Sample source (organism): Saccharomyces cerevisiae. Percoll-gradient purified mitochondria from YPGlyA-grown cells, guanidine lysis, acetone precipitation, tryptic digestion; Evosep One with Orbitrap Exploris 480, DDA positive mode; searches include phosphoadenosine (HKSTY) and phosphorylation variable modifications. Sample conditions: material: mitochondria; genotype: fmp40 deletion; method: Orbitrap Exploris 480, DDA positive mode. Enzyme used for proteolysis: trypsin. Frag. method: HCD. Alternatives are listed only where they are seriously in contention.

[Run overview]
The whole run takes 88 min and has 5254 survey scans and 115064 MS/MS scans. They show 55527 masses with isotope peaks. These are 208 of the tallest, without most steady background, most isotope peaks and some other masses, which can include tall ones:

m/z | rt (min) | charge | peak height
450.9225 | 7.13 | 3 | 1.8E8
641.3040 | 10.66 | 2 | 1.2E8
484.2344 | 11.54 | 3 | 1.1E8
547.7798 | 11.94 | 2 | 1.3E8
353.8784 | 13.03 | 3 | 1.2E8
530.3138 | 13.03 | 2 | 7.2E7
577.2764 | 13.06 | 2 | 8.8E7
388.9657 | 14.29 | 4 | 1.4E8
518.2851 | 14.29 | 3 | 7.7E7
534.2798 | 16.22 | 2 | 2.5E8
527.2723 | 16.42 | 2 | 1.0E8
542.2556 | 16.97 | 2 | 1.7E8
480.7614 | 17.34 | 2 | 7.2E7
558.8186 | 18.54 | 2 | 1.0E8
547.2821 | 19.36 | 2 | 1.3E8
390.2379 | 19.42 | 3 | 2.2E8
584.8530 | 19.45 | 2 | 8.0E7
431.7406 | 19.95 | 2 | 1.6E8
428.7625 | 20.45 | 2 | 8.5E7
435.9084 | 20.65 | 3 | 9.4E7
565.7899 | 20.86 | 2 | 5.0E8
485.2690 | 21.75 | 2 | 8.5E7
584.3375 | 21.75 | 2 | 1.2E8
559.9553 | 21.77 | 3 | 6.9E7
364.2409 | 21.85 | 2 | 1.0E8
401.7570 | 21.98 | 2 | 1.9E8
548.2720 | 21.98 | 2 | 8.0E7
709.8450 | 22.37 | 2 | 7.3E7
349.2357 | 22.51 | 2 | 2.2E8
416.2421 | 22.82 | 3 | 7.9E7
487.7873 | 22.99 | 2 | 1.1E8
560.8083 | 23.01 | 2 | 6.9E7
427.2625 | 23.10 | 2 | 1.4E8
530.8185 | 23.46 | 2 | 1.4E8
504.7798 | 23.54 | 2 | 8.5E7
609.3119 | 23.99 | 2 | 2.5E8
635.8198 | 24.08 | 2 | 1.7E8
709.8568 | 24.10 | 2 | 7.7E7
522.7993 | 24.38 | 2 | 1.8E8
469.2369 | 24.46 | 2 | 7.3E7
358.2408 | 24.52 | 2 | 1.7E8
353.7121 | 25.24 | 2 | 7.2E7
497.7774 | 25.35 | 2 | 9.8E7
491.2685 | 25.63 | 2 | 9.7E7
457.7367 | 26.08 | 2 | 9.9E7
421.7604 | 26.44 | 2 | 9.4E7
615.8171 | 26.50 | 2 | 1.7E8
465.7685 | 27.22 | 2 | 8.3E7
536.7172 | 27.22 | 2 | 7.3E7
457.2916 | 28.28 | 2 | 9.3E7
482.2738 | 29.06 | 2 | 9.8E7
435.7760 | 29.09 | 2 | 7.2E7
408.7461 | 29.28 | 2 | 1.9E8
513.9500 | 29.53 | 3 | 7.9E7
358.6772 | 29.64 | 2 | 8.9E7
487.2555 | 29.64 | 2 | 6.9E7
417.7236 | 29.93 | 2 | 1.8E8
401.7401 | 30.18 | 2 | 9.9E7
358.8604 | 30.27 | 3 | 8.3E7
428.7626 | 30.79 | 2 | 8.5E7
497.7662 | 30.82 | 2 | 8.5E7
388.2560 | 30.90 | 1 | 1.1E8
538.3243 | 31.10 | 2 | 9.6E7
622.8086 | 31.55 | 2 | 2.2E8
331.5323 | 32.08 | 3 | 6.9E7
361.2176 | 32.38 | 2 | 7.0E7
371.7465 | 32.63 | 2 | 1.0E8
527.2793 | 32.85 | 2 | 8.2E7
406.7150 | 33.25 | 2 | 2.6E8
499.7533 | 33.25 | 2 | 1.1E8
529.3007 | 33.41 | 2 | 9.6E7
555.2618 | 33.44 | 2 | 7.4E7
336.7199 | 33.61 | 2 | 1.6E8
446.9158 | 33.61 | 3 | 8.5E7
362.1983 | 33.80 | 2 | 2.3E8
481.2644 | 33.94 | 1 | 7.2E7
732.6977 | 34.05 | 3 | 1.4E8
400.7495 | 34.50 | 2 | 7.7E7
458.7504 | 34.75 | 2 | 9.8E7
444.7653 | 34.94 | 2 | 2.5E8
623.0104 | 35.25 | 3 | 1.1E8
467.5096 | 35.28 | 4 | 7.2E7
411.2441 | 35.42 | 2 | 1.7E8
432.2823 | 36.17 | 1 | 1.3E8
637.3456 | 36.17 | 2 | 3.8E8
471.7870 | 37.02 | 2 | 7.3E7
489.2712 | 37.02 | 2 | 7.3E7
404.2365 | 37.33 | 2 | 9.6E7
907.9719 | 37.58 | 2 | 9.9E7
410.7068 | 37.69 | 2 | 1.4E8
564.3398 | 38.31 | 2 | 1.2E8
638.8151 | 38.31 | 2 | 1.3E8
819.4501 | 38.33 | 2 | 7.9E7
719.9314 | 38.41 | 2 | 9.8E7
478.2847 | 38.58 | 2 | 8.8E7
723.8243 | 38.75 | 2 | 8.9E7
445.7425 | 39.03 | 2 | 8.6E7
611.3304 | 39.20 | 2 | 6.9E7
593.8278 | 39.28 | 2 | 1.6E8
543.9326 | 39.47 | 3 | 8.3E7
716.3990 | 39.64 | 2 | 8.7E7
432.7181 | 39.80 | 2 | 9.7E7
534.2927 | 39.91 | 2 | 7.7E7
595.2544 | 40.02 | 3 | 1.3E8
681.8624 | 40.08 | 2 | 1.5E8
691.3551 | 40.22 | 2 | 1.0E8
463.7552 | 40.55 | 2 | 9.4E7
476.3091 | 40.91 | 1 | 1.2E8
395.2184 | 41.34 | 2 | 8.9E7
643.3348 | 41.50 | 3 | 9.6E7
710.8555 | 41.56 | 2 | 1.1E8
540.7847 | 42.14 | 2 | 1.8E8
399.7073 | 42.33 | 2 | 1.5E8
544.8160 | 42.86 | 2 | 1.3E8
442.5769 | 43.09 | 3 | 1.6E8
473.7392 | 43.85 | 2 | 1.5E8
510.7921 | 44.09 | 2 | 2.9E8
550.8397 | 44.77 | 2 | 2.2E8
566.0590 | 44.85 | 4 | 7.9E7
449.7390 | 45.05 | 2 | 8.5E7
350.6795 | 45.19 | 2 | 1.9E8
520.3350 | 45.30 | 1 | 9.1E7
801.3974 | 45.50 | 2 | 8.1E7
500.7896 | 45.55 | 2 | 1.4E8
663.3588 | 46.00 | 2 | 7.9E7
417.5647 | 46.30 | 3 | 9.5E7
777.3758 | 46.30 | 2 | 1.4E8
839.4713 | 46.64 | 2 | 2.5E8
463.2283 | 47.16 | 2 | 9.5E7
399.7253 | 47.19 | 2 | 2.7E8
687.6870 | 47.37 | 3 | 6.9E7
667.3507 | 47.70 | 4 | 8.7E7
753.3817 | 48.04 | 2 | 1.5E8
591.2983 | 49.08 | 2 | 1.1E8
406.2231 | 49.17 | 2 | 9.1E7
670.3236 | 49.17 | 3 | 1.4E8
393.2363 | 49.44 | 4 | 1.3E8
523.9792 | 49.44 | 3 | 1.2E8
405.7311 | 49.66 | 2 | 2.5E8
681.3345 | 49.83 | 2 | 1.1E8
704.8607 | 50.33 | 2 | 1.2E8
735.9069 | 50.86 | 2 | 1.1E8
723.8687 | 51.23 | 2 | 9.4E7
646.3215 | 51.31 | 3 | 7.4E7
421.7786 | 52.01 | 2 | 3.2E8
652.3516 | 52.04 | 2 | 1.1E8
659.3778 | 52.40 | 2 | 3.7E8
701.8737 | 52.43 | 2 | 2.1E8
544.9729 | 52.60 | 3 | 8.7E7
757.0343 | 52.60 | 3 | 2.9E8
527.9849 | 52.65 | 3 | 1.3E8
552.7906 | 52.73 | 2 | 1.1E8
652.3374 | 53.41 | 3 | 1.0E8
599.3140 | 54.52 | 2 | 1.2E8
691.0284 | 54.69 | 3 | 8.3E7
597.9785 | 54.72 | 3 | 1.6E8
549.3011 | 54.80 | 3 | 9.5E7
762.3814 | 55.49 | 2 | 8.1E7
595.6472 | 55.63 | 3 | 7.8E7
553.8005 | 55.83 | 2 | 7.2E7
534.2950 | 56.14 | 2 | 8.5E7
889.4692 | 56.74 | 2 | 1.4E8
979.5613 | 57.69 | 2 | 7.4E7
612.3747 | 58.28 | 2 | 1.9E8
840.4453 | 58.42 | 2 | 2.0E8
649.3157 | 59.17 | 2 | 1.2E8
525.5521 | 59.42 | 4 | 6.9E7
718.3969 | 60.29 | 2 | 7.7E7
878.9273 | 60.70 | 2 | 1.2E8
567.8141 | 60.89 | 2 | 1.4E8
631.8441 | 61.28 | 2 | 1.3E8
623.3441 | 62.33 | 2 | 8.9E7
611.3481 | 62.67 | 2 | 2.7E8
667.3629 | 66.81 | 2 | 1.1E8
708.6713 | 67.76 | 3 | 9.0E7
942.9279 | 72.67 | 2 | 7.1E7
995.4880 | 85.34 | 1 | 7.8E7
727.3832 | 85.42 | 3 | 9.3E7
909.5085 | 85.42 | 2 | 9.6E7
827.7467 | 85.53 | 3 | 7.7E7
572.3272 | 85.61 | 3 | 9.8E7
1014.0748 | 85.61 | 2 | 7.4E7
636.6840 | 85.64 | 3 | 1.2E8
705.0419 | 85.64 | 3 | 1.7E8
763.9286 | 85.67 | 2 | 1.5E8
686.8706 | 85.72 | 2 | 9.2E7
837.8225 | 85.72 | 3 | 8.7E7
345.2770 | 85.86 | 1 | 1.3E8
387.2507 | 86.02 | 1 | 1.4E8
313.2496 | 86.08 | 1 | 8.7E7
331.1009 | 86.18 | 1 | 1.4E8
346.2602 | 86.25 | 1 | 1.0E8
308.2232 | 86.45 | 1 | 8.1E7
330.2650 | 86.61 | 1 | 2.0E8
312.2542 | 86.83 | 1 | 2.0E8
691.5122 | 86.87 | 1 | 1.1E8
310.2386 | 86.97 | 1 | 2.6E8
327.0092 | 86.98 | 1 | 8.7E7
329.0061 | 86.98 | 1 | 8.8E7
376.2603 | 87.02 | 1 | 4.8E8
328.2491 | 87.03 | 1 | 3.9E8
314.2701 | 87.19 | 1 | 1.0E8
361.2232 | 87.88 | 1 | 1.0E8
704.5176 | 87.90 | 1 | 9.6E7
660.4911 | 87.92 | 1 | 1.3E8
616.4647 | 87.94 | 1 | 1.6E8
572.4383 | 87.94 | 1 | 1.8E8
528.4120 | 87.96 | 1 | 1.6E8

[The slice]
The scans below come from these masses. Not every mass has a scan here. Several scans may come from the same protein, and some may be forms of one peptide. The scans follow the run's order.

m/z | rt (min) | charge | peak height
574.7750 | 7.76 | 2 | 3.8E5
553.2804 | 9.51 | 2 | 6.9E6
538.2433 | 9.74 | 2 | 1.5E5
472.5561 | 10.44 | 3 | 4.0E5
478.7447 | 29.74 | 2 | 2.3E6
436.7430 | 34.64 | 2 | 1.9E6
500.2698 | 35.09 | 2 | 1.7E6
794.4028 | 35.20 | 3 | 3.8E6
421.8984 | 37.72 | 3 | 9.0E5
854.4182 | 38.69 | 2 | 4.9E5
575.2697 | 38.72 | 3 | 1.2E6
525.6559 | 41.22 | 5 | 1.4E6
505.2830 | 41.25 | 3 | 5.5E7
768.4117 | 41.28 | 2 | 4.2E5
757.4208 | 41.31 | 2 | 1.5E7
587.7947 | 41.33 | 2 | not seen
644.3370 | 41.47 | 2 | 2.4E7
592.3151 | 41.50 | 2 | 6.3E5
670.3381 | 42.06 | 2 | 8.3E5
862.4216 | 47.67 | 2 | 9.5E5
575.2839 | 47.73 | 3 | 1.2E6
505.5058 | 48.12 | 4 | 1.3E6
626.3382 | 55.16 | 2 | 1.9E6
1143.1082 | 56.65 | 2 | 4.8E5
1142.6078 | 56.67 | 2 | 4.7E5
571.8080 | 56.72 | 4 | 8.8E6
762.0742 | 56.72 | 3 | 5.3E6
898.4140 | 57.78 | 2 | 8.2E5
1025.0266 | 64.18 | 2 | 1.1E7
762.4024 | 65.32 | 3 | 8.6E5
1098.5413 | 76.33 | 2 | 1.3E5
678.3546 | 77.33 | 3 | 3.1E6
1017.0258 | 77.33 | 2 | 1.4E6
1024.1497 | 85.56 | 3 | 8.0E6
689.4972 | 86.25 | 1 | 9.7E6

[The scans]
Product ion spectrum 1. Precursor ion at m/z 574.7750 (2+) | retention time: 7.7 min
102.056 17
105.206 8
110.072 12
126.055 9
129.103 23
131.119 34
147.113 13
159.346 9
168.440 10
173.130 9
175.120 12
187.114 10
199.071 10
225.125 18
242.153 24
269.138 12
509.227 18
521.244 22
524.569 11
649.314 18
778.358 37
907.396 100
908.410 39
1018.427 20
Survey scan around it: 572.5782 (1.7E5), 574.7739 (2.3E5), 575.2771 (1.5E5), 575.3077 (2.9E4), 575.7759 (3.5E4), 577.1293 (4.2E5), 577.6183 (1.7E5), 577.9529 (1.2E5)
Peak identities: 907.396 is y7, 778.358 is y6, 242.153 is b2, 521.244 is y4, 1018.427 is y8-NH3, 649.314 is y5, 225.125 is b2-NH3, 509.227 is y8-H2O^2, 102.056 is immonium E, 175.120 is y1
Proposed sequence: LQEEQTNMR
Est. probability: 99%

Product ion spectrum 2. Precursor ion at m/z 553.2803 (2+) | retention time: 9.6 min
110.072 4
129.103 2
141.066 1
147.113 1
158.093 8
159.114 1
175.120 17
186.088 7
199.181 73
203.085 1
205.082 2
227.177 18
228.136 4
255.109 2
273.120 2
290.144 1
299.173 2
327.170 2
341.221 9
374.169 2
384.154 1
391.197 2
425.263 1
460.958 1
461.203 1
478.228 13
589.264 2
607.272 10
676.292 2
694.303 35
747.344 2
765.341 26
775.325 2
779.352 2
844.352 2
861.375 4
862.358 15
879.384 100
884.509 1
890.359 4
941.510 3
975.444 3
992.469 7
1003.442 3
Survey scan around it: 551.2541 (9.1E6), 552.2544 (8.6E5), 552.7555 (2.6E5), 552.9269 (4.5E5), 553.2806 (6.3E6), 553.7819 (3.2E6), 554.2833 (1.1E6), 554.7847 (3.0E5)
Peak identities: 879.384 is y8, 199.181 is a2, 694.303 is y6, 765.341 is y7, 227.177 is b2, 175.120 is y1, 862.358 is y8-NH3, 478.228 is y4, 607.272 is y5, 341.221 is b3, 158.093 is y1-NH3, 992.469 is y9, 186.088 is int. NA, 228.136 is int. IN, 861.375 is y8-H2O, 975.444 is y9-NH3, 374.169 is y3-NH3, 273.120 is y2-NH3, 391.197 is y3, 589.264 is y5-H2O, 299.173 is int. INA, 676.292 is y6-H2O, 461.203 is y4-NH3, 290.144 is y2
Proposed sequence: LINASESTDR
Est. probability: 99%

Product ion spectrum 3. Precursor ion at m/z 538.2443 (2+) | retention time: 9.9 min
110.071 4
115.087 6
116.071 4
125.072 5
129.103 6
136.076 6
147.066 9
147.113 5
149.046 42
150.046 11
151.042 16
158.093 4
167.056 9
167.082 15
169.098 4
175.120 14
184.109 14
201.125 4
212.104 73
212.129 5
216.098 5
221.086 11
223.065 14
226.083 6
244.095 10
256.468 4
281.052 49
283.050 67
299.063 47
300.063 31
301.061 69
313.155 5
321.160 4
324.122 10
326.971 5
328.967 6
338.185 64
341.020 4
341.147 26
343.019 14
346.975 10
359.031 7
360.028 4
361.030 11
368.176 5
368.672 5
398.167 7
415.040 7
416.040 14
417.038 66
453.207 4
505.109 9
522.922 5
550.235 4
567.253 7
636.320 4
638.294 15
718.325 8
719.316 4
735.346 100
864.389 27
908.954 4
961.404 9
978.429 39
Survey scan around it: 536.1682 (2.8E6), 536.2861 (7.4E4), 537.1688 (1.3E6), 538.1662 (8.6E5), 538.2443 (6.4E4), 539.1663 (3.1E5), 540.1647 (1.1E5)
Peak identities: 735.346 is y6, 212.104 is b2, 338.185 is y2, 978.429 is y8, 864.389 is y7, 341.147 is b3, 638.294 is y5, 184.109 is a2, 175.120 is y1, 244.095 is int. NE, 324.122 is b3-NH3, 961.404 is y8-NH3, 718.325 is y6-NH3, 398.167 is int. PAND, 567.253 is y4, 226.083 is int. NE-H2O, 136.076 is immonium Y, 368.176 is y6^2, 313.155 is a3, 216.098 is int. NE-CO, 321.160 is y2-NH3, 453.207 is y3, 169.098 is int. PA, 550.235 is y4-NH3, 158.093 is y1-NH3
Proposed sequence: PNEPANDYR
Est. probability: 99%

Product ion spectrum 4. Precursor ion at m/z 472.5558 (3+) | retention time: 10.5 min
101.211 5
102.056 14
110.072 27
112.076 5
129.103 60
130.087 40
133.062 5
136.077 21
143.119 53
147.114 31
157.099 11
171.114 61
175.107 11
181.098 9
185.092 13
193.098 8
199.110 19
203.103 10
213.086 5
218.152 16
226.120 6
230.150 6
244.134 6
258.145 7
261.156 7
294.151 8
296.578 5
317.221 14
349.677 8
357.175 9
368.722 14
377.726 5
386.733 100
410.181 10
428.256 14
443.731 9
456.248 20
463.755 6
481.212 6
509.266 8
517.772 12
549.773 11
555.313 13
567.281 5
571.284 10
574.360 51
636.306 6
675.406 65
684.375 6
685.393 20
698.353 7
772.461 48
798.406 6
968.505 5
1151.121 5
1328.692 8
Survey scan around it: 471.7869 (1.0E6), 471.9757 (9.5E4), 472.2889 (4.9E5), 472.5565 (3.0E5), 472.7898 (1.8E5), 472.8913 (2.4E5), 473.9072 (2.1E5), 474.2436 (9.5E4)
Peak identities: 129.103 is y1-H2O, 130.087 is y1-NH3, 147.114 is y1, 110.072 is immonium H, 685.393 is y6-CH4SO, 102.056 is immonium E, 185.092 is b2-H2O, 517.772 is y9-CH4SO^2, 549.773 is y9^2, 175.107 is a2, 203.103 is b2, 443.731 is y7^2, 294.151 is y2, 636.306 is y5, 230.150 is y2-CH4SO
Proposed sequence: TTDPDHIENVM(ox)K
Est. probability: 99%
Likely also present: VAPTTGVVAK [z=2] - 171.114 is b2, 218.152 is y2, 317.221 is y3, 574.360 is y6, 675.406 is y7, 772.461 is y8

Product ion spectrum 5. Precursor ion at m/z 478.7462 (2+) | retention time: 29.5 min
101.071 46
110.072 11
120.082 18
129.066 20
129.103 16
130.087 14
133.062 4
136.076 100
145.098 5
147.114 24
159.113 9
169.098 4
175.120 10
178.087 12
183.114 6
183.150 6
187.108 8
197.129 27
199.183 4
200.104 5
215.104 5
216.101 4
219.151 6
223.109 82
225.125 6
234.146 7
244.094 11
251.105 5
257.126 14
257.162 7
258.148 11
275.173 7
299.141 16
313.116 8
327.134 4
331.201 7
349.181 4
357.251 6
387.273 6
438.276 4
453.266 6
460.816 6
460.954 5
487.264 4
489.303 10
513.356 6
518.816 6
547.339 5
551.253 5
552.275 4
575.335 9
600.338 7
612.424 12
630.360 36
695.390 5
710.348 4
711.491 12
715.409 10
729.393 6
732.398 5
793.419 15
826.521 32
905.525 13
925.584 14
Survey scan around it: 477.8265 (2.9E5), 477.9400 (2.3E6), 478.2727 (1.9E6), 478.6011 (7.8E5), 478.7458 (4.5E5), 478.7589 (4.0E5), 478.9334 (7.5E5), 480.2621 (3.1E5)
Peak identities: 136.076 is immonium Y, 630.360 is y6, 299.141 is a2, 793.419 is y7, 244.094 is int. GAD, 175.120 is y1, 257.162 is y2-NH3, 387.273 is y3, 327.134 is b2
Proposed sequence: YYGADIVR
Est. probability: 95%
Likely also present: SYGAQVDVVRPLK [z=3] - 147.114 is y1, 251.105 is b2, 357.251 is y3, 513.356 is y4, 612.424 is y5, 711.491 is y6, 826.521 is y7, 925.584 is y8

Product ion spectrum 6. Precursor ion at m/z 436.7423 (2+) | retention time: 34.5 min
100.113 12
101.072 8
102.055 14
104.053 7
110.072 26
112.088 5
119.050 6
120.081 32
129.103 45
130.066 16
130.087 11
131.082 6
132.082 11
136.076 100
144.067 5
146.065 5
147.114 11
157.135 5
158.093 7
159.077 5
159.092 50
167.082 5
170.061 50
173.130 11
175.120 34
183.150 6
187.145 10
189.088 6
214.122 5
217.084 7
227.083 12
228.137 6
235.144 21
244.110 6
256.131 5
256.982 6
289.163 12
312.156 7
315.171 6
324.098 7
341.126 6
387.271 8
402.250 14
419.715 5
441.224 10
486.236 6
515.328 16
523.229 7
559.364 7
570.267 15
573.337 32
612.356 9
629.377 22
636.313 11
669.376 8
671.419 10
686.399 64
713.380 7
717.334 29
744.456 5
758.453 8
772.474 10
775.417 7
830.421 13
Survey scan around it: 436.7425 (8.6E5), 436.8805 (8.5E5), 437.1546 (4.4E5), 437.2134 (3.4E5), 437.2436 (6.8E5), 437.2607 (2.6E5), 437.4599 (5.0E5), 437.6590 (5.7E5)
Peak identities: 686.399 is y6, 159.092 is immonium W, 175.120 is y1, 629.377 is y5, 515.328 is y4, 402.250 is y3, 289.163 is y2, 612.356 is y5-NH3, 669.376 is y6-NH3, 158.093 is y1-NH3, 244.110 is b2, 341.126 is b3-NH3, 112.088 is immonium R-NH3
Proposed sequence: WGNLINR
Est. probability: 99%
Likely also present: YVDTLFEHER [z=3] - 441.224 is y3, 570.267 is y4, 717.334 is y5, 830.421 is y6

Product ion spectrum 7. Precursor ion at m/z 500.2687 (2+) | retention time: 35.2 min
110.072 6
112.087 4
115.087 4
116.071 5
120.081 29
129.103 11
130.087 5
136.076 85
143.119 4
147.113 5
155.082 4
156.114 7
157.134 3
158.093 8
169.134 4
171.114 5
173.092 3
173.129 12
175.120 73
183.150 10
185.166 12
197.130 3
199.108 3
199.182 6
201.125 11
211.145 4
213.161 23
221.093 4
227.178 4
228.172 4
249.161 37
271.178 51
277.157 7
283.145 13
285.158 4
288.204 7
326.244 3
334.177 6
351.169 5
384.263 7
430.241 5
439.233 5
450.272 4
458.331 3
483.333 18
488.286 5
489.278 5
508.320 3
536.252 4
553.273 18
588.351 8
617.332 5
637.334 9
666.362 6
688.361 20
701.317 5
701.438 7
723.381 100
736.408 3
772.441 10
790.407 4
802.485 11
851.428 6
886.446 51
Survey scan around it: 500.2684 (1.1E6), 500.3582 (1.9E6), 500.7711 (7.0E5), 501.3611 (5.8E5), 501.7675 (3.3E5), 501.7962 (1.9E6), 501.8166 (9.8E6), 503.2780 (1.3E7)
Peak identities: 723.381 is y6, 136.076 is immonium Y, 175.120 is y1, 886.446 is y7, 249.161 is a2, 553.273 is y4, 158.093 is y1-NH3, 277.157 is b2, 334.177 is b3, 666.362 is y5, 171.114 is int. GI, 439.233 is y3, 143.119 is int. GI-CO, 536.252 is y4-NH3, 112.087 is immonium R-NH3, 285.158 is int. GIN, 221.093 is int. YG
Proposed sequence: IYGINYTR
Est. probability: 99%
Likely also present: VPTLVINSR [z=2] - 197.130 is b2, 489.278 is y4, 588.351 is y5, 701.438 is y6, 802.485 is y7

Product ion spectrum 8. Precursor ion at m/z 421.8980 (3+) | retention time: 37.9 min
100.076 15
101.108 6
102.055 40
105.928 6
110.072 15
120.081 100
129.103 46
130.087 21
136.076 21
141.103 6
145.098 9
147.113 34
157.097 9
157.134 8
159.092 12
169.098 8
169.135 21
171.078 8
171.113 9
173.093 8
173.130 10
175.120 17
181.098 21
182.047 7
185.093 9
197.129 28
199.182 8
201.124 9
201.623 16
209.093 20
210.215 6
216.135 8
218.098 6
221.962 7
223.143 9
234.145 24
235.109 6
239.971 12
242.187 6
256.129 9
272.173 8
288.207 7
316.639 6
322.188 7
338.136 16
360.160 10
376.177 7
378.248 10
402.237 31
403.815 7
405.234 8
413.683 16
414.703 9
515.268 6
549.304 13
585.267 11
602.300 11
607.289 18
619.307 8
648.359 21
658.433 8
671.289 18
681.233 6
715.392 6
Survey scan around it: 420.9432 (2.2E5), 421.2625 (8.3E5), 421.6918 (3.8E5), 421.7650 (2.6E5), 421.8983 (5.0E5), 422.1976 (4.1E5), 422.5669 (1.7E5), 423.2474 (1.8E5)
Peak identities: 120.081 is immonium F, 129.103 is y1-H2O, 147.113 is y1, 402.237 is y4, 234.145 is y2, 130.087 is y1-NH3, 201.623 is y4^2, 549.304 is y5, 585.267 is b5-NH3, 602.300 is b5, 360.160 is int. PDF, 256.129 is int. PAS, 216.135 is y2-H2O, 405.234 is y7^2, 322.188 is b3-H2O, 101.108 is a1
Proposed sequence: KNPDFIFPASK
Est. probability: 99%

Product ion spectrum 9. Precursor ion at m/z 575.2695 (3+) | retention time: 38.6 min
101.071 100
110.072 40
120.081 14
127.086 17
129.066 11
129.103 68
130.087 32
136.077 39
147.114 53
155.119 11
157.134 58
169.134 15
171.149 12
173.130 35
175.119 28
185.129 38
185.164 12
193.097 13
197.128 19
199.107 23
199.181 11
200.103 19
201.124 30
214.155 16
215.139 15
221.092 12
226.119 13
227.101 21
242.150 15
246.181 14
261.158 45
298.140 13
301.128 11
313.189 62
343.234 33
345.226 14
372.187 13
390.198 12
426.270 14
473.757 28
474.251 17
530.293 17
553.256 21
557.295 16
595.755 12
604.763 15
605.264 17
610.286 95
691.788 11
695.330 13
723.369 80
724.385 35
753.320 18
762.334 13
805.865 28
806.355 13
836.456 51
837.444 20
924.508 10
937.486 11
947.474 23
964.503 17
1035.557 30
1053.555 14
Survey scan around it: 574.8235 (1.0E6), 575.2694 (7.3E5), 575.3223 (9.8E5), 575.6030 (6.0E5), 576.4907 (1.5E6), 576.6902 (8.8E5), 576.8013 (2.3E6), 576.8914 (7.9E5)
Peak identities: 129.103 is y1-H2O, 147.114 is y1, 110.072 is immonium H, 136.077 is immonium Y, 173.130 is a2, 343.234 is y3, 130.087 is y1-NH3, 201.124 is b2, 805.865 is y14^2, 753.320 is y13-H2O^2, 605.264 is y10^2 M+1, 604.763 is y10^2, 246.181 is y2, 762.334 is y13^2, 595.755 is y10-H2O^2
Proposed sequence: LSSLDSPDYLHDPVK, carrying a calcium ion in place of two protons (+37.947 Da) at an undetermined site
Est. probability: 40%

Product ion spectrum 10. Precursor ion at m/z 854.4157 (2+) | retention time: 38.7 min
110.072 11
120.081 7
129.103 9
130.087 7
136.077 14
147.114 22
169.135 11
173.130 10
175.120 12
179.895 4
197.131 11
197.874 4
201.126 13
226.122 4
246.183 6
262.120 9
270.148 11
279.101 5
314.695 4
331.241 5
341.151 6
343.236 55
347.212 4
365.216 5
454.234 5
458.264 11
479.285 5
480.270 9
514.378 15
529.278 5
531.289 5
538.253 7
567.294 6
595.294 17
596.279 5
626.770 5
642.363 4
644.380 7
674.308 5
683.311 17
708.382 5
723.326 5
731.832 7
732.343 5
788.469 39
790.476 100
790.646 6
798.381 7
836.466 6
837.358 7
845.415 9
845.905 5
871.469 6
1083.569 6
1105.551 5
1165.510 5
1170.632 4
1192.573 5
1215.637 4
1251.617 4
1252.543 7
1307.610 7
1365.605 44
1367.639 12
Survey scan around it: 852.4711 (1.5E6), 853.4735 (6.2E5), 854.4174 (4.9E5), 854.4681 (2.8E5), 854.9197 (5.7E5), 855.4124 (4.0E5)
Peak identities: 343.236 is y3, 1365.605 is b12, 147.114 is y1, 683.311 is b12^2, 136.077 is immonium Y, 201.126 is b2, 169.135 is int. PV-CO, 110.072 is immonium H, 197.131 is int. PV, 458.264 is y4, 270.148 is b3-H2O, 173.130 is a2, 129.103 is y1-H2O, 845.415 is precursor-H2O^2, 130.087 is y1-NH3, 731.832 is b13^2, 1307.610 is y11, 837.358 is b8, 871.469 is y7, 246.183 is y2, 1105.551 is y9, 1192.573 is y10, 674.308 is b12-H2O^2, 845.905 is precursor-NH3^2
Proposed sequence: LSSLDSPDYLHDPVK, carrying a sodium ion in place of a proton (+21.982 Da) at an undetermined site
Est. probability: 90%

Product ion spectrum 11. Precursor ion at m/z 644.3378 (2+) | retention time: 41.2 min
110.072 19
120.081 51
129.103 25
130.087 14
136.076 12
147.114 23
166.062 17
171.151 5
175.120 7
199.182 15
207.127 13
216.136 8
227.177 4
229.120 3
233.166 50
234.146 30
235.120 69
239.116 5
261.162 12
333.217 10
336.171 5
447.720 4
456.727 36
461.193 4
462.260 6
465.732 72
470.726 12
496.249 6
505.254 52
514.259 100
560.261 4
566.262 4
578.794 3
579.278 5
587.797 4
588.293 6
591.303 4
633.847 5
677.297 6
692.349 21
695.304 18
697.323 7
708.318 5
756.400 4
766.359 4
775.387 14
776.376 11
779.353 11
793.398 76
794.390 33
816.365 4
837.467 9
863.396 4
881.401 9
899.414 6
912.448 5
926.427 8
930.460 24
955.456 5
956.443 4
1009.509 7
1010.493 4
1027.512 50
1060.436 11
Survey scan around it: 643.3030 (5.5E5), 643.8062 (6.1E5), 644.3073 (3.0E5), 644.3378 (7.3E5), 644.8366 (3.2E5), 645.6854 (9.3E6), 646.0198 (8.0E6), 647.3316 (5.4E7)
Peak identities: 514.259 is y9^2, 793.398 is y7, 465.732 is y8^2, 235.120 is int. PH, 505.254 is y9-H2O^2, 120.081 is immonium F, 1027.512 is y9, 233.166 is a2, 456.727 is y8-H2O^2, 234.146 is y2, 129.103 is y1-H2O, 930.460 is y8, 147.114 is y1, 692.349 is y6, 110.072 is immonium H, 695.304 is int. PHTTEE, 130.087 is y1-NH3, 775.387 is y7-H2O, 207.127 is int. PH-CO, 261.162 is b2, 776.376 is y7-NH3, 333.217 is y3, 216.136 is y2-H2O, 1009.509 is y9-H2O, 462.260 is y4, 588.293 is y10^2 M+1, 955.456 is b8, 239.116 is int. HT, 912.448 is y8-H2O, 579.278 is y10-NH3^2, 336.171 is int. PHT, 587.797 is y10^2, 566.262 is int. PHTTE, 591.303 is y5, 461.193 is int. TTEE, 1010.493 is y9-NH3, 229.120 is int. EV, 578.794 is y10-H2O^2
Proposed sequence: LFPHTTEEVSK
Est. probability: 99%

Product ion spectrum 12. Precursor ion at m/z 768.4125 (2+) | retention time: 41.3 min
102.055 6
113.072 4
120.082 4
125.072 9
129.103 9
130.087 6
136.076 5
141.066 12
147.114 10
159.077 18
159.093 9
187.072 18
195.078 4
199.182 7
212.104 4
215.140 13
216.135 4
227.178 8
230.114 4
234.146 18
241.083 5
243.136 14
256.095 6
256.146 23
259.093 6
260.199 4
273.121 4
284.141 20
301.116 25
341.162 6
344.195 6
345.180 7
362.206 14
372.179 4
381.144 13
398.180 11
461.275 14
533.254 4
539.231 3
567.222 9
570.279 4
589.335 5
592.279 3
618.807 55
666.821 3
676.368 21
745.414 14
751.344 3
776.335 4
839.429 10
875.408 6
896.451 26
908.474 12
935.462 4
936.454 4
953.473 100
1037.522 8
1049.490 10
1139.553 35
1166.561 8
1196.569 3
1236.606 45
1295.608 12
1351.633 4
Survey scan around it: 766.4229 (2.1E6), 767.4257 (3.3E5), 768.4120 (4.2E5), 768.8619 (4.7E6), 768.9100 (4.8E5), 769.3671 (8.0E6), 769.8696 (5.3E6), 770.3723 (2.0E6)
Peak identities: 234.146 is y2, 1049.490 is y9, 147.114 is y1, 129.103 is y1-H2O, 227.178 is b2, 199.182 is a2, 130.087 is y1-NH3, 102.055 is immonium E, 120.082 is immonium F, 216.135 is y2-H2O, 1196.569 is y10
Proposed sequence: IILFPHTTEEVSK with a sodium ion in place of a proton (+21.982 Da) (unlocalised)
Est. probability: 40%

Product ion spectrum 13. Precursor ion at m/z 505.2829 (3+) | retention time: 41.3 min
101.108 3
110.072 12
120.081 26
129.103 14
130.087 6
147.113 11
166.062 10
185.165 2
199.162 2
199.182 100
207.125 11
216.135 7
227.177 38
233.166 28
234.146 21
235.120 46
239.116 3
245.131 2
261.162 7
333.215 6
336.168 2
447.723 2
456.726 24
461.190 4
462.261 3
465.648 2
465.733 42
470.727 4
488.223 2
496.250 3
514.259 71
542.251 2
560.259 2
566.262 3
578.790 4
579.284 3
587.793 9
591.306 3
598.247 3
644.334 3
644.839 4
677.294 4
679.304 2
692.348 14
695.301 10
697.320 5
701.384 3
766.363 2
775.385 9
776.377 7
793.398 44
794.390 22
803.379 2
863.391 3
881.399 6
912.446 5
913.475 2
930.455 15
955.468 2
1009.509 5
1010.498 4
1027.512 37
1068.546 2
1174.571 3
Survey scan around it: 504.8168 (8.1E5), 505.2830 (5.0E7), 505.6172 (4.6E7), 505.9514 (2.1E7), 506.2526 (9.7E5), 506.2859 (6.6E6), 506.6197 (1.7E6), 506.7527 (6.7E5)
Against scan 11, this peptide measures about 226.17 Da heavier. Shared peaks include that scan's y5, y6, y7, y8, y8^2, y9, y9^2 and y10^2.
Peak identities: 199.182 is a2, 514.259 is y9^2, 235.120 is int. PH, 793.398 is y7, 465.733 is y8^2, 227.177 is b2, 1027.512 is y9, 233.166 is int. LF-CO, 120.081 is immonium F, 456.726 is y8-H2O^2, 234.146 is y2, 930.455 is y8, 129.103 is y1-H2O, 692.348 is y6, 110.072 is immonium H, 147.113 is y1, 207.125 is int. PH-CO, 695.301 is int. PHTTEE, 775.385 is y7-H2O, 587.793 is y10^2, 261.162 is int. LF, 776.377 is y7-NH3, 216.135 is y2-H2O, 130.087 is y1-NH3, 333.215 is y3, 912.446 is y8-H2O, 1009.509 is y9-H2O, 578.790 is y10-H2O^2, 644.839 is y11^2 M+1, 461.190 is int. TTEE, 1174.571 is y10, 239.116 is int. HT, 644.334 is y11^2, 462.261 is y4, 566.262 is int. PHTTE, 579.284 is y10-NH3^2, 591.306 is y5, 101.108 is immonium K, 336.168 is int. PHT, 245.131 is int. FP
Proposed sequence: IILFPHTTEEVSK
Est. probability: 99%

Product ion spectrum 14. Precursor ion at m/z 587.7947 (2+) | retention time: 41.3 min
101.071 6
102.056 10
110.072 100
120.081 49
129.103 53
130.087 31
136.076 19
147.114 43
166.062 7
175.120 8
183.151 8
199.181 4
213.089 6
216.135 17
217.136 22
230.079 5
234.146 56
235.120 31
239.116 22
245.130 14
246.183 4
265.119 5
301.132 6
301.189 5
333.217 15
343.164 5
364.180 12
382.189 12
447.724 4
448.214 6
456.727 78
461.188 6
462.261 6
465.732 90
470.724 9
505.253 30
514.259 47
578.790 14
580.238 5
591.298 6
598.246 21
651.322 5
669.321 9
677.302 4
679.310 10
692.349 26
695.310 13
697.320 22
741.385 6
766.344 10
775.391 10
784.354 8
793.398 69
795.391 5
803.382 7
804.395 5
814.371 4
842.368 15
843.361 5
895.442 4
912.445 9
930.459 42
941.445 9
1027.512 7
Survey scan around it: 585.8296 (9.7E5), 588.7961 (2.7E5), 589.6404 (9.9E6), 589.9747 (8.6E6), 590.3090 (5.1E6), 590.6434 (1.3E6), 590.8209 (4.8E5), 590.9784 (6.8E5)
Compared with scan 11, the neutral mass is about 113.09 Da lighter. The peaks in common include scan 11's y4, y5, y6, y7, y8, y8^2, y9 and y9^2. Shifted by that mass: scan 11's b8 to 842.368 (b7 here).
Peak identities: 110.072 is immonium H, 465.732 is y8^2, 456.727 is y8-H2O^2, 793.398 is y7, 234.146 is y2, 129.103 is y1-H2O, 120.081 is immonium F, 514.259 is y9^2, 147.114 is y1, 930.459 is y8, 130.087 is y1-NH3, 235.120 is int. PH, 505.253 is y9-H2O^2, 692.349 is y6, 239.116 is int. HT, 217.136 is a2, 216.135 is y2-H2O, 333.217 is y3, 842.368 is b7, 245.130 is b2, 578.790 is precursor-H2O^2, 382.189 is b3, 364.180 is b3-H2O, 102.056 is immonium E, 775.391 is y7-H2O, 912.445 is y8-H2O, 941.445 is b8, 1027.512 is y9, 461.188 is int. TTEE, 462.261 is y4, 591.298 is y5
Proposed sequence: FPHTTEEVSK
Est. probability: 99%

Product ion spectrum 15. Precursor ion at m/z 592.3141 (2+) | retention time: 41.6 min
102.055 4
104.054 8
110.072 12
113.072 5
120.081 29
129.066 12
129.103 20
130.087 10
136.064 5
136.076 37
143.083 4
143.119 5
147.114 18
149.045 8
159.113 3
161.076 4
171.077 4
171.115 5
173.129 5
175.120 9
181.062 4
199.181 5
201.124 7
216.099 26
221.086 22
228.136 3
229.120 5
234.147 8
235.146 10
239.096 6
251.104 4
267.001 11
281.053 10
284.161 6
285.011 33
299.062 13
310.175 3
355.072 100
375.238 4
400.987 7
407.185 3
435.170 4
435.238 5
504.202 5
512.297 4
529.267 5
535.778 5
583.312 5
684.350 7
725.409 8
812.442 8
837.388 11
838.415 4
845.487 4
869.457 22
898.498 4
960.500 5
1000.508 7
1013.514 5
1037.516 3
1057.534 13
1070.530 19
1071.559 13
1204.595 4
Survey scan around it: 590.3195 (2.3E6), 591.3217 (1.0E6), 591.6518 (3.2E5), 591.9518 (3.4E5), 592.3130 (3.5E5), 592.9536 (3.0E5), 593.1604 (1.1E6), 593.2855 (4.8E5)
Peak identities: 129.103 is y1-H2O, 1070.530 is y10, 147.114 is y1, 837.388 is b8, 130.087 is y1-NH3, 234.147 is y2, 684.350 is y6, 143.119 is a2, 1013.514 is y9, 535.778 is y10^2, 583.312 is y5, 171.115 is b2, 898.498 is y8, 1037.516 is b10
Proposed sequence: IGDTITVDLSK and a sodium ion in place of a proton (+21.982 Da), position not fixed by the fragments
Est. probability: 90%

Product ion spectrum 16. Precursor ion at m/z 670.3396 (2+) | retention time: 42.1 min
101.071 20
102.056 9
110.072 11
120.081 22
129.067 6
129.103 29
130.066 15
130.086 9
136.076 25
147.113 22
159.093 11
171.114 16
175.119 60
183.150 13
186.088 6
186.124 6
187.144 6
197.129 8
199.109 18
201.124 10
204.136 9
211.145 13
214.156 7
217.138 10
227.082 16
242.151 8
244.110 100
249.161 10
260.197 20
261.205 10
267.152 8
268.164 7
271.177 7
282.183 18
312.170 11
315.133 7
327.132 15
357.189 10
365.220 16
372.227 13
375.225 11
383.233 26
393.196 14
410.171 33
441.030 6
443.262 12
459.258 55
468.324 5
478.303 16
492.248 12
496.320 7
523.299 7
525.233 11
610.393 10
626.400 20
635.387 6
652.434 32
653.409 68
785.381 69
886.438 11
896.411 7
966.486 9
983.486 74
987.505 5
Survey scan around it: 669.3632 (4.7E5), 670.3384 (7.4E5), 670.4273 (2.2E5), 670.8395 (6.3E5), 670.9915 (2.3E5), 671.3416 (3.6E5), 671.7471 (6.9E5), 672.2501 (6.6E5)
Peak identities: 244.110 is b2, 983.486 is y9, 785.381 is y7, 459.258 is y4, 129.103 is y1-H2O, 147.113 is y1, 101.071 is immonium Q, 327.132 is int. PND, 393.196 is y7^2, 492.248 is y9^2, 525.233 is int. PTPND, 159.093 is immonium W, 886.438 is y8, 357.189 is b3, 130.086 is y1-NH3
Proposed sequence: WGIPTPNDPSQK
Est. probability: 99%

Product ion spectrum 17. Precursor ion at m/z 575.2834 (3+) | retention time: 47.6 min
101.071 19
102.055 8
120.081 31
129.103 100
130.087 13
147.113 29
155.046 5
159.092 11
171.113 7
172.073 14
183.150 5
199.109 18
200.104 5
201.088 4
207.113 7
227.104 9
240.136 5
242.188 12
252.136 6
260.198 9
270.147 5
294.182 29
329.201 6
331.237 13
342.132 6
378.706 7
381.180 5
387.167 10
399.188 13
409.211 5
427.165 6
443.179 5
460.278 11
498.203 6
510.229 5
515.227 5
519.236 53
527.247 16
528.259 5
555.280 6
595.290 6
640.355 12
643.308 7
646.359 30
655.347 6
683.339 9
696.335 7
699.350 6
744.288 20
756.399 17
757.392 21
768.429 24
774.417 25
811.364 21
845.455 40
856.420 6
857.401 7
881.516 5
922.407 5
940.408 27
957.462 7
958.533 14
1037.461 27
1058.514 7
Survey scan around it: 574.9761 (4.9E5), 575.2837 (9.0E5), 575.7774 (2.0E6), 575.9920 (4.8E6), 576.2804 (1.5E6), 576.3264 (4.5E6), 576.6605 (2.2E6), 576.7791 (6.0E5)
Peak identities: 129.103 is y1-H2O, 120.081 is immonium F, 147.113 is y1, 172.073 is b2, 130.087 is y1-NH3, 260.198 is y2, 102.055 is immonium E, 957.462 is y9, 1058.514 is y10, 856.420 is y8, 155.046 is b2-NH3
Proposed sequence: GNLSFFTTGTDEHGLK
Est. probability: 90%
Likely also present: IKPTAEQLAQWEALK [z=3] - 242.188 is b2, 331.237 is y3, 460.278 is y4, 646.359 is y5, 768.429 is b7, 774.417 is y6, 845.455 is y7, 881.516 is b8, 958.533 is y8

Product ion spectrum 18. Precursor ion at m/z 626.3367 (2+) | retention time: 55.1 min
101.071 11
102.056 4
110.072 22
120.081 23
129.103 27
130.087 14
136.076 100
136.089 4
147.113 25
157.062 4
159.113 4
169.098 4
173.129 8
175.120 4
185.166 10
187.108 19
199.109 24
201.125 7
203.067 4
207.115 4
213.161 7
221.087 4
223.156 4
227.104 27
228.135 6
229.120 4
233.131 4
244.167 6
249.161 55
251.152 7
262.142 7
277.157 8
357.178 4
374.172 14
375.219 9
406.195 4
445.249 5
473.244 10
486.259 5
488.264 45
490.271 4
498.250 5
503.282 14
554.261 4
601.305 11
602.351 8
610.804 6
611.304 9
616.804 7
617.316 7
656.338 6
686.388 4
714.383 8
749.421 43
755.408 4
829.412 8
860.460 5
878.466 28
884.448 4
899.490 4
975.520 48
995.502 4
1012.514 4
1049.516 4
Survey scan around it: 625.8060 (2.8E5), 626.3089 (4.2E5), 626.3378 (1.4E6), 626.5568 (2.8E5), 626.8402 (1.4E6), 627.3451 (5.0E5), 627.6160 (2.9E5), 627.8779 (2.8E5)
Peak identities: 136.076 is immonium Y, 249.161 is a2, 975.520 is y8, 488.264 is y8^2, 749.421 is y6, 878.466 is y7, 227.104 is int. PE, 129.103 is y1-H2O, 147.113 is y1, 199.109 is int. PE-CO, 120.081 is immonium F, 374.172 is int. PEF, 130.087 is y1-NH3, 503.282 is y4, 601.305 is int. PEFVQ, 101.071 is immonium Q, 473.244 is int. PEFV, 375.219 is y3, 277.157 is b2, 602.351 is y5, 714.383 is int. PEFVQL, 201.125 is int. LD-CO, 262.142 is y2, 228.135 is int. VQ, 860.460 is y7-H2O, 486.259 is y4-NH3, 229.120 is int. LD, 102.056 is immonium E, 357.178 is int. QLD
Proposed sequence: LYPEFVQLDK
Est. probability: 99%

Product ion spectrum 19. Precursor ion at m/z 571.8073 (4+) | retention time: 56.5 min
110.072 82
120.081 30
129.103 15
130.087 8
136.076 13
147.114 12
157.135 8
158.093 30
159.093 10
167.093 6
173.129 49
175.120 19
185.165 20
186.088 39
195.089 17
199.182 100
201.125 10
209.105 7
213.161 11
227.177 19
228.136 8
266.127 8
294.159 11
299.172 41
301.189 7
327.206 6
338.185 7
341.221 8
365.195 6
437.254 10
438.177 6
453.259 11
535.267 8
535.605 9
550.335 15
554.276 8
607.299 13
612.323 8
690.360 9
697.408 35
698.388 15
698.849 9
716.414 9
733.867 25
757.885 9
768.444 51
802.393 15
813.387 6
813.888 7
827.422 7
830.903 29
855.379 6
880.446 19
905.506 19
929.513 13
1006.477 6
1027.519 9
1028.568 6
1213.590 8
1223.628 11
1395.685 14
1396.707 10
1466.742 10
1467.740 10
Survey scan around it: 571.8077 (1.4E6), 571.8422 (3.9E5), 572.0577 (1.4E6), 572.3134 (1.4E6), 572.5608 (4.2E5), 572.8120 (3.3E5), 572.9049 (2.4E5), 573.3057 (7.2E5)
Peak identities: 199.182 is a2, 110.072 is immonium H, 768.444 is y6, 299.172 is int. INA, 186.088 is int. NA, 697.408 is y5, 120.081 is immonium F, 158.093 is y1-NH3, 830.903 is y15^2, 733.867 is y13^2, 185.165 is int. IV-CO, 227.177 is b2, 880.446 is y16^2, 175.120 is y1, 905.506 is y7, 195.089 is int. GH, 802.393 is y14^2, 550.335 is y4, 1395.685 is y12, 136.076 is immonium Y, 929.513 is b10-NH3, 453.259 is y7^2, 1223.628 is y10, 213.161 is int. IV, 294.159 is int. VGH, 1467.740 is y13 M+1, 1466.742 is y13, 437.254 is y3, 535.605 is y14^3 M+1, 690.360 is b14^2, 554.276 is y15^3, 535.267 is y14^3, 266.127 is int. GHA, 341.221 is b3, 228.136 is int. IN, 612.323 is y10^2, 209.105 is int. HA, 338.185 is y2, 167.093 is int. GH-CO, 365.195 is int. VGHA
Proposed sequence: LINAIVGHAGDGNFHAFIVYR
Est. probability: 99%

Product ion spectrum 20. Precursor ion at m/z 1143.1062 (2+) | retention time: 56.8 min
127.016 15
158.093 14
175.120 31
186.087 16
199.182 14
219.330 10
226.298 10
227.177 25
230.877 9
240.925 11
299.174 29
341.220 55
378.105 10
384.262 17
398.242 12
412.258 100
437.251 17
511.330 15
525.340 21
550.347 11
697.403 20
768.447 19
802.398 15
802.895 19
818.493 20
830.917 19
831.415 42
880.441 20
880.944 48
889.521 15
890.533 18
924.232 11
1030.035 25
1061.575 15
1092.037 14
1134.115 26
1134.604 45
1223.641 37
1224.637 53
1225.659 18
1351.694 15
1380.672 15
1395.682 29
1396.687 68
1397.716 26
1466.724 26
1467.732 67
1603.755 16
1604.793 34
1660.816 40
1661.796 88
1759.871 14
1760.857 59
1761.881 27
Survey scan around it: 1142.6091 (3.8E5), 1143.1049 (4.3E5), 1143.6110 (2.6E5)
Peak identities: 412.258 is b4, 1396.687 is y12 M+1, 1467.732 is y13 M+1, 341.220 is b3, 1224.637 is y10 M+1, 880.944 is y16^2 M+1, 831.415 is y15^2 M+1, 1660.816 is y15, 1223.641 is y10, 175.120 is y1, 1395.682 is y12, 299.174 is int. INA, 1466.724 is y13, 227.177 is b2, 525.340 is b5, 880.441 is y16^2, 818.493 is b8, 697.403 is y5, 768.447 is y6, 830.917 is y15^2, 802.895 is y14^2 M+1, 437.251 is y3, 384.262 is a4, 1603.755 is y14, 802.398 is y14^2, 889.521 is b9, 1061.575 is b11, 158.093 is y1-NH3, 1759.871 is y16, 199.182 is a2, 398.242 is int. NAIV
Proposed sequence: LINAIVGHAGDGNFHAFIVYR with an M+1 precursor
Est. probability: 99%

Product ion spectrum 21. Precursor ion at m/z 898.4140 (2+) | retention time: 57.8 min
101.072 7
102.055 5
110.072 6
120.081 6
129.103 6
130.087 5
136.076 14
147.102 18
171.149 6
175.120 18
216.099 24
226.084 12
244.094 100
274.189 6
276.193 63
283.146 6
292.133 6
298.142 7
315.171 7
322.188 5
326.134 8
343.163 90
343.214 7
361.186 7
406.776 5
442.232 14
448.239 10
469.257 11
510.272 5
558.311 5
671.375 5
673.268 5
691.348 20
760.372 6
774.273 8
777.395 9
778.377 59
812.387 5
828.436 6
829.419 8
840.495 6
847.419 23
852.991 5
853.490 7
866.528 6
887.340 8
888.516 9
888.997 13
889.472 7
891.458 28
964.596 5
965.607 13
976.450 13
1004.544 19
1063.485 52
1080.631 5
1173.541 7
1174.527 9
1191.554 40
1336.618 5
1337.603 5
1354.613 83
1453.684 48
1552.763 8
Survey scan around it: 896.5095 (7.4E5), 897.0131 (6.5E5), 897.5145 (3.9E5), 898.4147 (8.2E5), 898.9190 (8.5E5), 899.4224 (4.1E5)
Peak identities: 244.094 is b2, 343.163 is b3, 1354.613 is y10, 1063.485 is y8, 1453.684 is y11, 1191.554 is y9, 216.099 is a2, 847.419 is y6, 175.120 is y1, 136.076 is immonium Y, 442.232 is b4, 976.450 is y7, 226.084 is b2-H2O, 469.257 is y3, 1174.527 is y9-NH3, 326.134 is b3-NH3, 1552.763 is y12, 1173.541 is y9-H2O, 315.171 is a3, 101.072 is immonium Q, 292.133 is int. YQ, 120.081 is immonium F, 322.188 is y2, 1337.603 is y10-NH3, 102.055 is immonium E, 1336.618 is y10-H2O
Proposed sequence: NEVVYQSETNYFFR
Est. probability: 90%

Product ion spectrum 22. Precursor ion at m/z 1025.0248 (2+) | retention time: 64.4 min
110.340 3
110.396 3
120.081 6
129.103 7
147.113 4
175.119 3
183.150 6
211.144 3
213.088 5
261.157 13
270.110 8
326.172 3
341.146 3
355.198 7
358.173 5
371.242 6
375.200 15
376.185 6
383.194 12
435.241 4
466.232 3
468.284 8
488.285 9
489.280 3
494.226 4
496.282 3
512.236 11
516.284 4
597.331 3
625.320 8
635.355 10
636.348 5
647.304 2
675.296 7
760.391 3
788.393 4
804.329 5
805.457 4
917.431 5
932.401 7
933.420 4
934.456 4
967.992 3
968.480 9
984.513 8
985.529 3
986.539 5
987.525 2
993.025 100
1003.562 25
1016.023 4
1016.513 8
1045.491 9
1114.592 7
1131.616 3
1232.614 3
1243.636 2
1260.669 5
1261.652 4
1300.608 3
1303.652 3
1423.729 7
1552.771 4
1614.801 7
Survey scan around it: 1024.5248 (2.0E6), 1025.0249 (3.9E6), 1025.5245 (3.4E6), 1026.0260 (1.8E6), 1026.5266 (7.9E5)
Peak identities: 993.025 is precursor-CH4SO^2, 1016.513 is precursor-NH3^2, 1614.801 is b14, 371.242 is y3-CH4SO, 1016.023 is precursor-H2O^2, 435.241 is y3, 1232.614 is b10, 175.119 is y1, 1303.652 is b11
Proposed sequence: REYLLEELGEAPVDLM(ox)R
Est. probability: 90%

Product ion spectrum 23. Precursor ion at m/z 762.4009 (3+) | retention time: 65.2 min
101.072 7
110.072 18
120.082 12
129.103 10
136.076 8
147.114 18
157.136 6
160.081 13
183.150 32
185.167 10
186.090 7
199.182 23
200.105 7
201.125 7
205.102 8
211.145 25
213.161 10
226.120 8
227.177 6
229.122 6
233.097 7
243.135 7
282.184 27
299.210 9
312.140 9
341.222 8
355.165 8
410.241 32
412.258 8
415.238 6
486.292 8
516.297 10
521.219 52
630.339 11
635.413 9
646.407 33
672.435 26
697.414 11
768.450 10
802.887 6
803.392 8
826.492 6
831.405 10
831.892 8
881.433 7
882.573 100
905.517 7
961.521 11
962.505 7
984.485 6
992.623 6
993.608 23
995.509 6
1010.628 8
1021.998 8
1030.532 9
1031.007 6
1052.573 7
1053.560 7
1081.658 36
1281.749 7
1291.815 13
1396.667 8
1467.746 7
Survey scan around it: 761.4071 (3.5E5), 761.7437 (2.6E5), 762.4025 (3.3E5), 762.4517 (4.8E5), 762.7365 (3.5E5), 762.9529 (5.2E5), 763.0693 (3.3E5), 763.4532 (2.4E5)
Compared with scan 19, the neutral mass is about 0.98 Da heavier. Recurring here: scan 19's b2, b3, y5, y6 and y7. Shifted by that mass, divided by the ion's charge: that scan's y12 to 1396.667, y14^2 to 802.887, y15^2 to 831.405.
Peak identities: 199.182 is a2, 110.072 is immonium H, 120.082 is immonium F, 697.414 is y5, 768.450 is y6, 831.405 is y15^2, 341.222 is b3, 803.392 is y14^2 M+1, 412.258 is b4, 136.076 is immonium Y, 1396.667 is y12, 905.517 is y7, 1052.573 is y8, 802.887 is y14^2, 227.177 is b2
Proposed sequence: LINAIVGHAGDGN(deam)FHAFIVYR
Est. probability: 85%

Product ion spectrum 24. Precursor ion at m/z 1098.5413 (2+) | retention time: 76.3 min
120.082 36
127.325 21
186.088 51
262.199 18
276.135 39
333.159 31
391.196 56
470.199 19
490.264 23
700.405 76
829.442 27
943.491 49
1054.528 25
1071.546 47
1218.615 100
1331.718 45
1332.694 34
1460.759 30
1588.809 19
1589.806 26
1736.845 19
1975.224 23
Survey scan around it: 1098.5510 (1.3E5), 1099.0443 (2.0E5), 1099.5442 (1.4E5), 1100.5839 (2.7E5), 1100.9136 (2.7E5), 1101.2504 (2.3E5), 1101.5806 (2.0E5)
Peak identities: 1218.615 is y10, 700.405 is y6, 391.196 is y3, 186.088 is b2, 943.491 is y8, 1071.546 is y9, 1331.718 is y11, 276.135 is int. FQ, 120.082 is immonium F, 333.159 is b3, 1460.759 is y12, 829.442 is y7, 1589.806 is y13 M+1, 1054.528 is y9-NH3, 490.264 is y4, 1588.809 is y13
Proposed sequence: ANFQFQEIFQNEPIVSER
Est. probability: 99%

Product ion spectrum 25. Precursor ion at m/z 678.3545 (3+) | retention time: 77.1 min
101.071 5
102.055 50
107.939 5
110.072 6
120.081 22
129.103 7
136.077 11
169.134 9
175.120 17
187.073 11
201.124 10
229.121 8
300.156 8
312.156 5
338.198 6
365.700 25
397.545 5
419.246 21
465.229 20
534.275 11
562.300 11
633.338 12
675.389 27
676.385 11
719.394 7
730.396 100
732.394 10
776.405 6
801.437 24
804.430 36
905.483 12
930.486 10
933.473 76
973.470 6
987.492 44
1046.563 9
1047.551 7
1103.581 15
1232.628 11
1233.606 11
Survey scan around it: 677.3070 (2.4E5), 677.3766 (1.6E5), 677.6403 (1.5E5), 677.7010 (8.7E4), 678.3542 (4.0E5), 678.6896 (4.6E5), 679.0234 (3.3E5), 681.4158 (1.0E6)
Relative to scan 22, the neutral mass is about 15.99 Da lighter. The peaks in common include scan 22's b10 and y1. Shifted by that mass: that scan's y3 to 419.246.
Peak identities: 730.396 is y6, 933.473 is b7, 102.055 is immonium E, 987.492 is y9, 804.430 is b6, 675.389 is b5, 365.700 is y6^2, 801.437 is y7, 419.246 is y3, 175.120 is y1, 1103.581 is b9, 633.338 is y5, 905.483 is a7, 562.300 is b4, 534.275 is y4, 136.077 is immonium Y, 187.073 is int. GE, 1232.628 is b10, 201.124 is int. DL-CO, 930.486 is y8, 1046.563 is b8, 229.121 is int. DL, 300.156 is int. ELG, 338.198 is b5^2, 312.156 is int. PVD
Proposed sequence: REYLLEELGEAPVDLMR
Est. probability: 99%

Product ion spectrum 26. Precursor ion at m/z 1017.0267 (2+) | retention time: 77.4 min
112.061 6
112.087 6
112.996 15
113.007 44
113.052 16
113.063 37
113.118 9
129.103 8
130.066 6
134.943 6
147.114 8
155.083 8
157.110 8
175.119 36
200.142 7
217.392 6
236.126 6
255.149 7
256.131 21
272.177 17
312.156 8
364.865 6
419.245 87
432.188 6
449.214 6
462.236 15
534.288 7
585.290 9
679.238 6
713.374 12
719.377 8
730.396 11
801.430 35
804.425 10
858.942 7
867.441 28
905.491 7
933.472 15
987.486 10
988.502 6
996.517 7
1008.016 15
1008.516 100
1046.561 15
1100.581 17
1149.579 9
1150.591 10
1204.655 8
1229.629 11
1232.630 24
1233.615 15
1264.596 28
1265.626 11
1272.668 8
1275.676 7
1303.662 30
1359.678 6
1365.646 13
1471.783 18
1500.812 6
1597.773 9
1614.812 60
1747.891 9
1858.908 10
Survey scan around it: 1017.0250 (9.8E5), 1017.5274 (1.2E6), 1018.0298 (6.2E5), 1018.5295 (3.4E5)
The same neutral mass as scan 25, at another charge and at about the same time. Recurring here: scan 25's b7, b8, b10, y1, y3, y6, y7 and y9.
Peak identities: 1008.516 is precursor-NH3^2, 419.245 is y3, 1614.812 is b14, 175.119 is y1, 801.430 is y7, 1303.662 is b11, 1232.630 is b10, 1100.581 is y10, 1046.561 is b8, 1008.016 is precursor-H2O^2, 933.472 is b7, 713.374 is y6-NH3, 1229.629 is y11, 730.396 is y6, 987.486 is y9, 1858.908 is b16, 804.425 is b6, 1747.891 is y15, 1597.773 is b14-NH3, 312.156 is int. PVD, 157.110 is y1-H2O, 449.214 is b3, 112.087 is immonium R-NH3, 432.188 is b3-NH3
Proposed sequence: REYLLEELGEAPVDLMR
Est. probability: 99%

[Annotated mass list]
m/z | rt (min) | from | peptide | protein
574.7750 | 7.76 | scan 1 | LQEEQTNMR | MSM1
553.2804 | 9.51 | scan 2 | LINASESTDR | DLD1
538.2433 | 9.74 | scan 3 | PNEPANDYR | DLD1
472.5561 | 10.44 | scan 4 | TTDPDHIENVM(ox)K | MSM1
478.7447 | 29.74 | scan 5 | YYGADIVR | MSM1
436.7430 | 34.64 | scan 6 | WGNLINR | MSM1
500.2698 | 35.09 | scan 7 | IYGINYTR | MSM1
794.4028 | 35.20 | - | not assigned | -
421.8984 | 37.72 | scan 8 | KNPDFIFPASK | MSM1
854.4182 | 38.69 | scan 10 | LSSLDSPDYLHDPVK with a sodium ion in place of a proton (+21.982 Da); the site is not settled | DLD1
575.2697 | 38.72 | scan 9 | LSSLDSPDYLHDPVK + a calcium ion in place of two protons (+37.947 Da) (site open) (only a guess) | DLD1, if the peptide is right
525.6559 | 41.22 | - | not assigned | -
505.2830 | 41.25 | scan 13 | IILFPHTTEEVSK | DLD1
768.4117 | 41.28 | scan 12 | IILFPHTTEEVSK and a sodium ion in place of a proton (+21.982 Da), position not fixed by the fragments (only a guess) | DLD1, if the peptide is right
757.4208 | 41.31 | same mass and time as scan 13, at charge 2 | IILFPHTTEEVSK | DLD1
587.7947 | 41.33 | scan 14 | FPHTTEEVSK | DLD1
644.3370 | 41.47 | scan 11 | LFPHTTEEVSK | DLD1
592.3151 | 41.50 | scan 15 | IGDTITVDLSK with a sodium ion in place of a proton (+21.982 Da) (unlocalised) | DLD1
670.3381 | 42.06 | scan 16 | WGIPTPNDPSQK | MSM1
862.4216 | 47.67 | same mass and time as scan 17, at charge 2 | GNLSFFTTGTDEHGLK | MSM1
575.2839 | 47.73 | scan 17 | GNLSFFTTGTDEHGLK | MSM1
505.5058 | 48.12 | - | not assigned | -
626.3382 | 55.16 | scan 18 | LYPEFVQLDK | MSM1
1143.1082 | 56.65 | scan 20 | LINAIVGHAGDGNFHAFIVYR with an M+1 precursor | DLD1
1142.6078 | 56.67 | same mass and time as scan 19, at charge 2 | LINAIVGHAGDGNFHAFIVYR | DLD1
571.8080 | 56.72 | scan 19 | LINAIVGHAGDGNFHAFIVYR | DLD1
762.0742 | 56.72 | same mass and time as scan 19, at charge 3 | LINAIVGHAGDGNFHAFIVYR | DLD1
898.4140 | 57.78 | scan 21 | NEVVYQSETNYFFR | MSM1
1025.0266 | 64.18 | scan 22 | REYLLEELGEAPVDLM(ox)R | DLD1
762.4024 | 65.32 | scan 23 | LINAIVGHAGDGN(deam)FHAFIVYR | DLD1
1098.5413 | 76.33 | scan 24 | ANFQFQEIFQNEPIVSER | MSM1
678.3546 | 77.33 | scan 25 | REYLLEELGEAPVDLMR | DLD1
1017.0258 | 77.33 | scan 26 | REYLLEELGEAPVDLMR | DLD1
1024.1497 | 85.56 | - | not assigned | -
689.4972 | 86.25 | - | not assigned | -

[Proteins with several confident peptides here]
- Scans 1, 4, 5, 6, 7, 8, 16, 17, 18, 21 and 24: 11 peptides of Methionine--tRNA ligase, mitochondrial (MSM1, P22438). These scans cover residues 50-65, 85-102, 106-117, 167-180, 194-204, 232-243, 358-365, 396-402, 421-438 and 566-574 of its 575 residues.
- Scans 2, 3, 10, 11, 13, 14, 15, 19, 20, 22, 23, 25 and 26: 9 peptides of D-lactate dehydrogenase [cytochrome] 1, mitochondrial (DLD1, P32891). These scans cover residues 92-106, 153-165, 195-205, 371-380, 484-504, 541-557 and 579-587 of its 587 residues. Scans 9 and 12 may belong here too.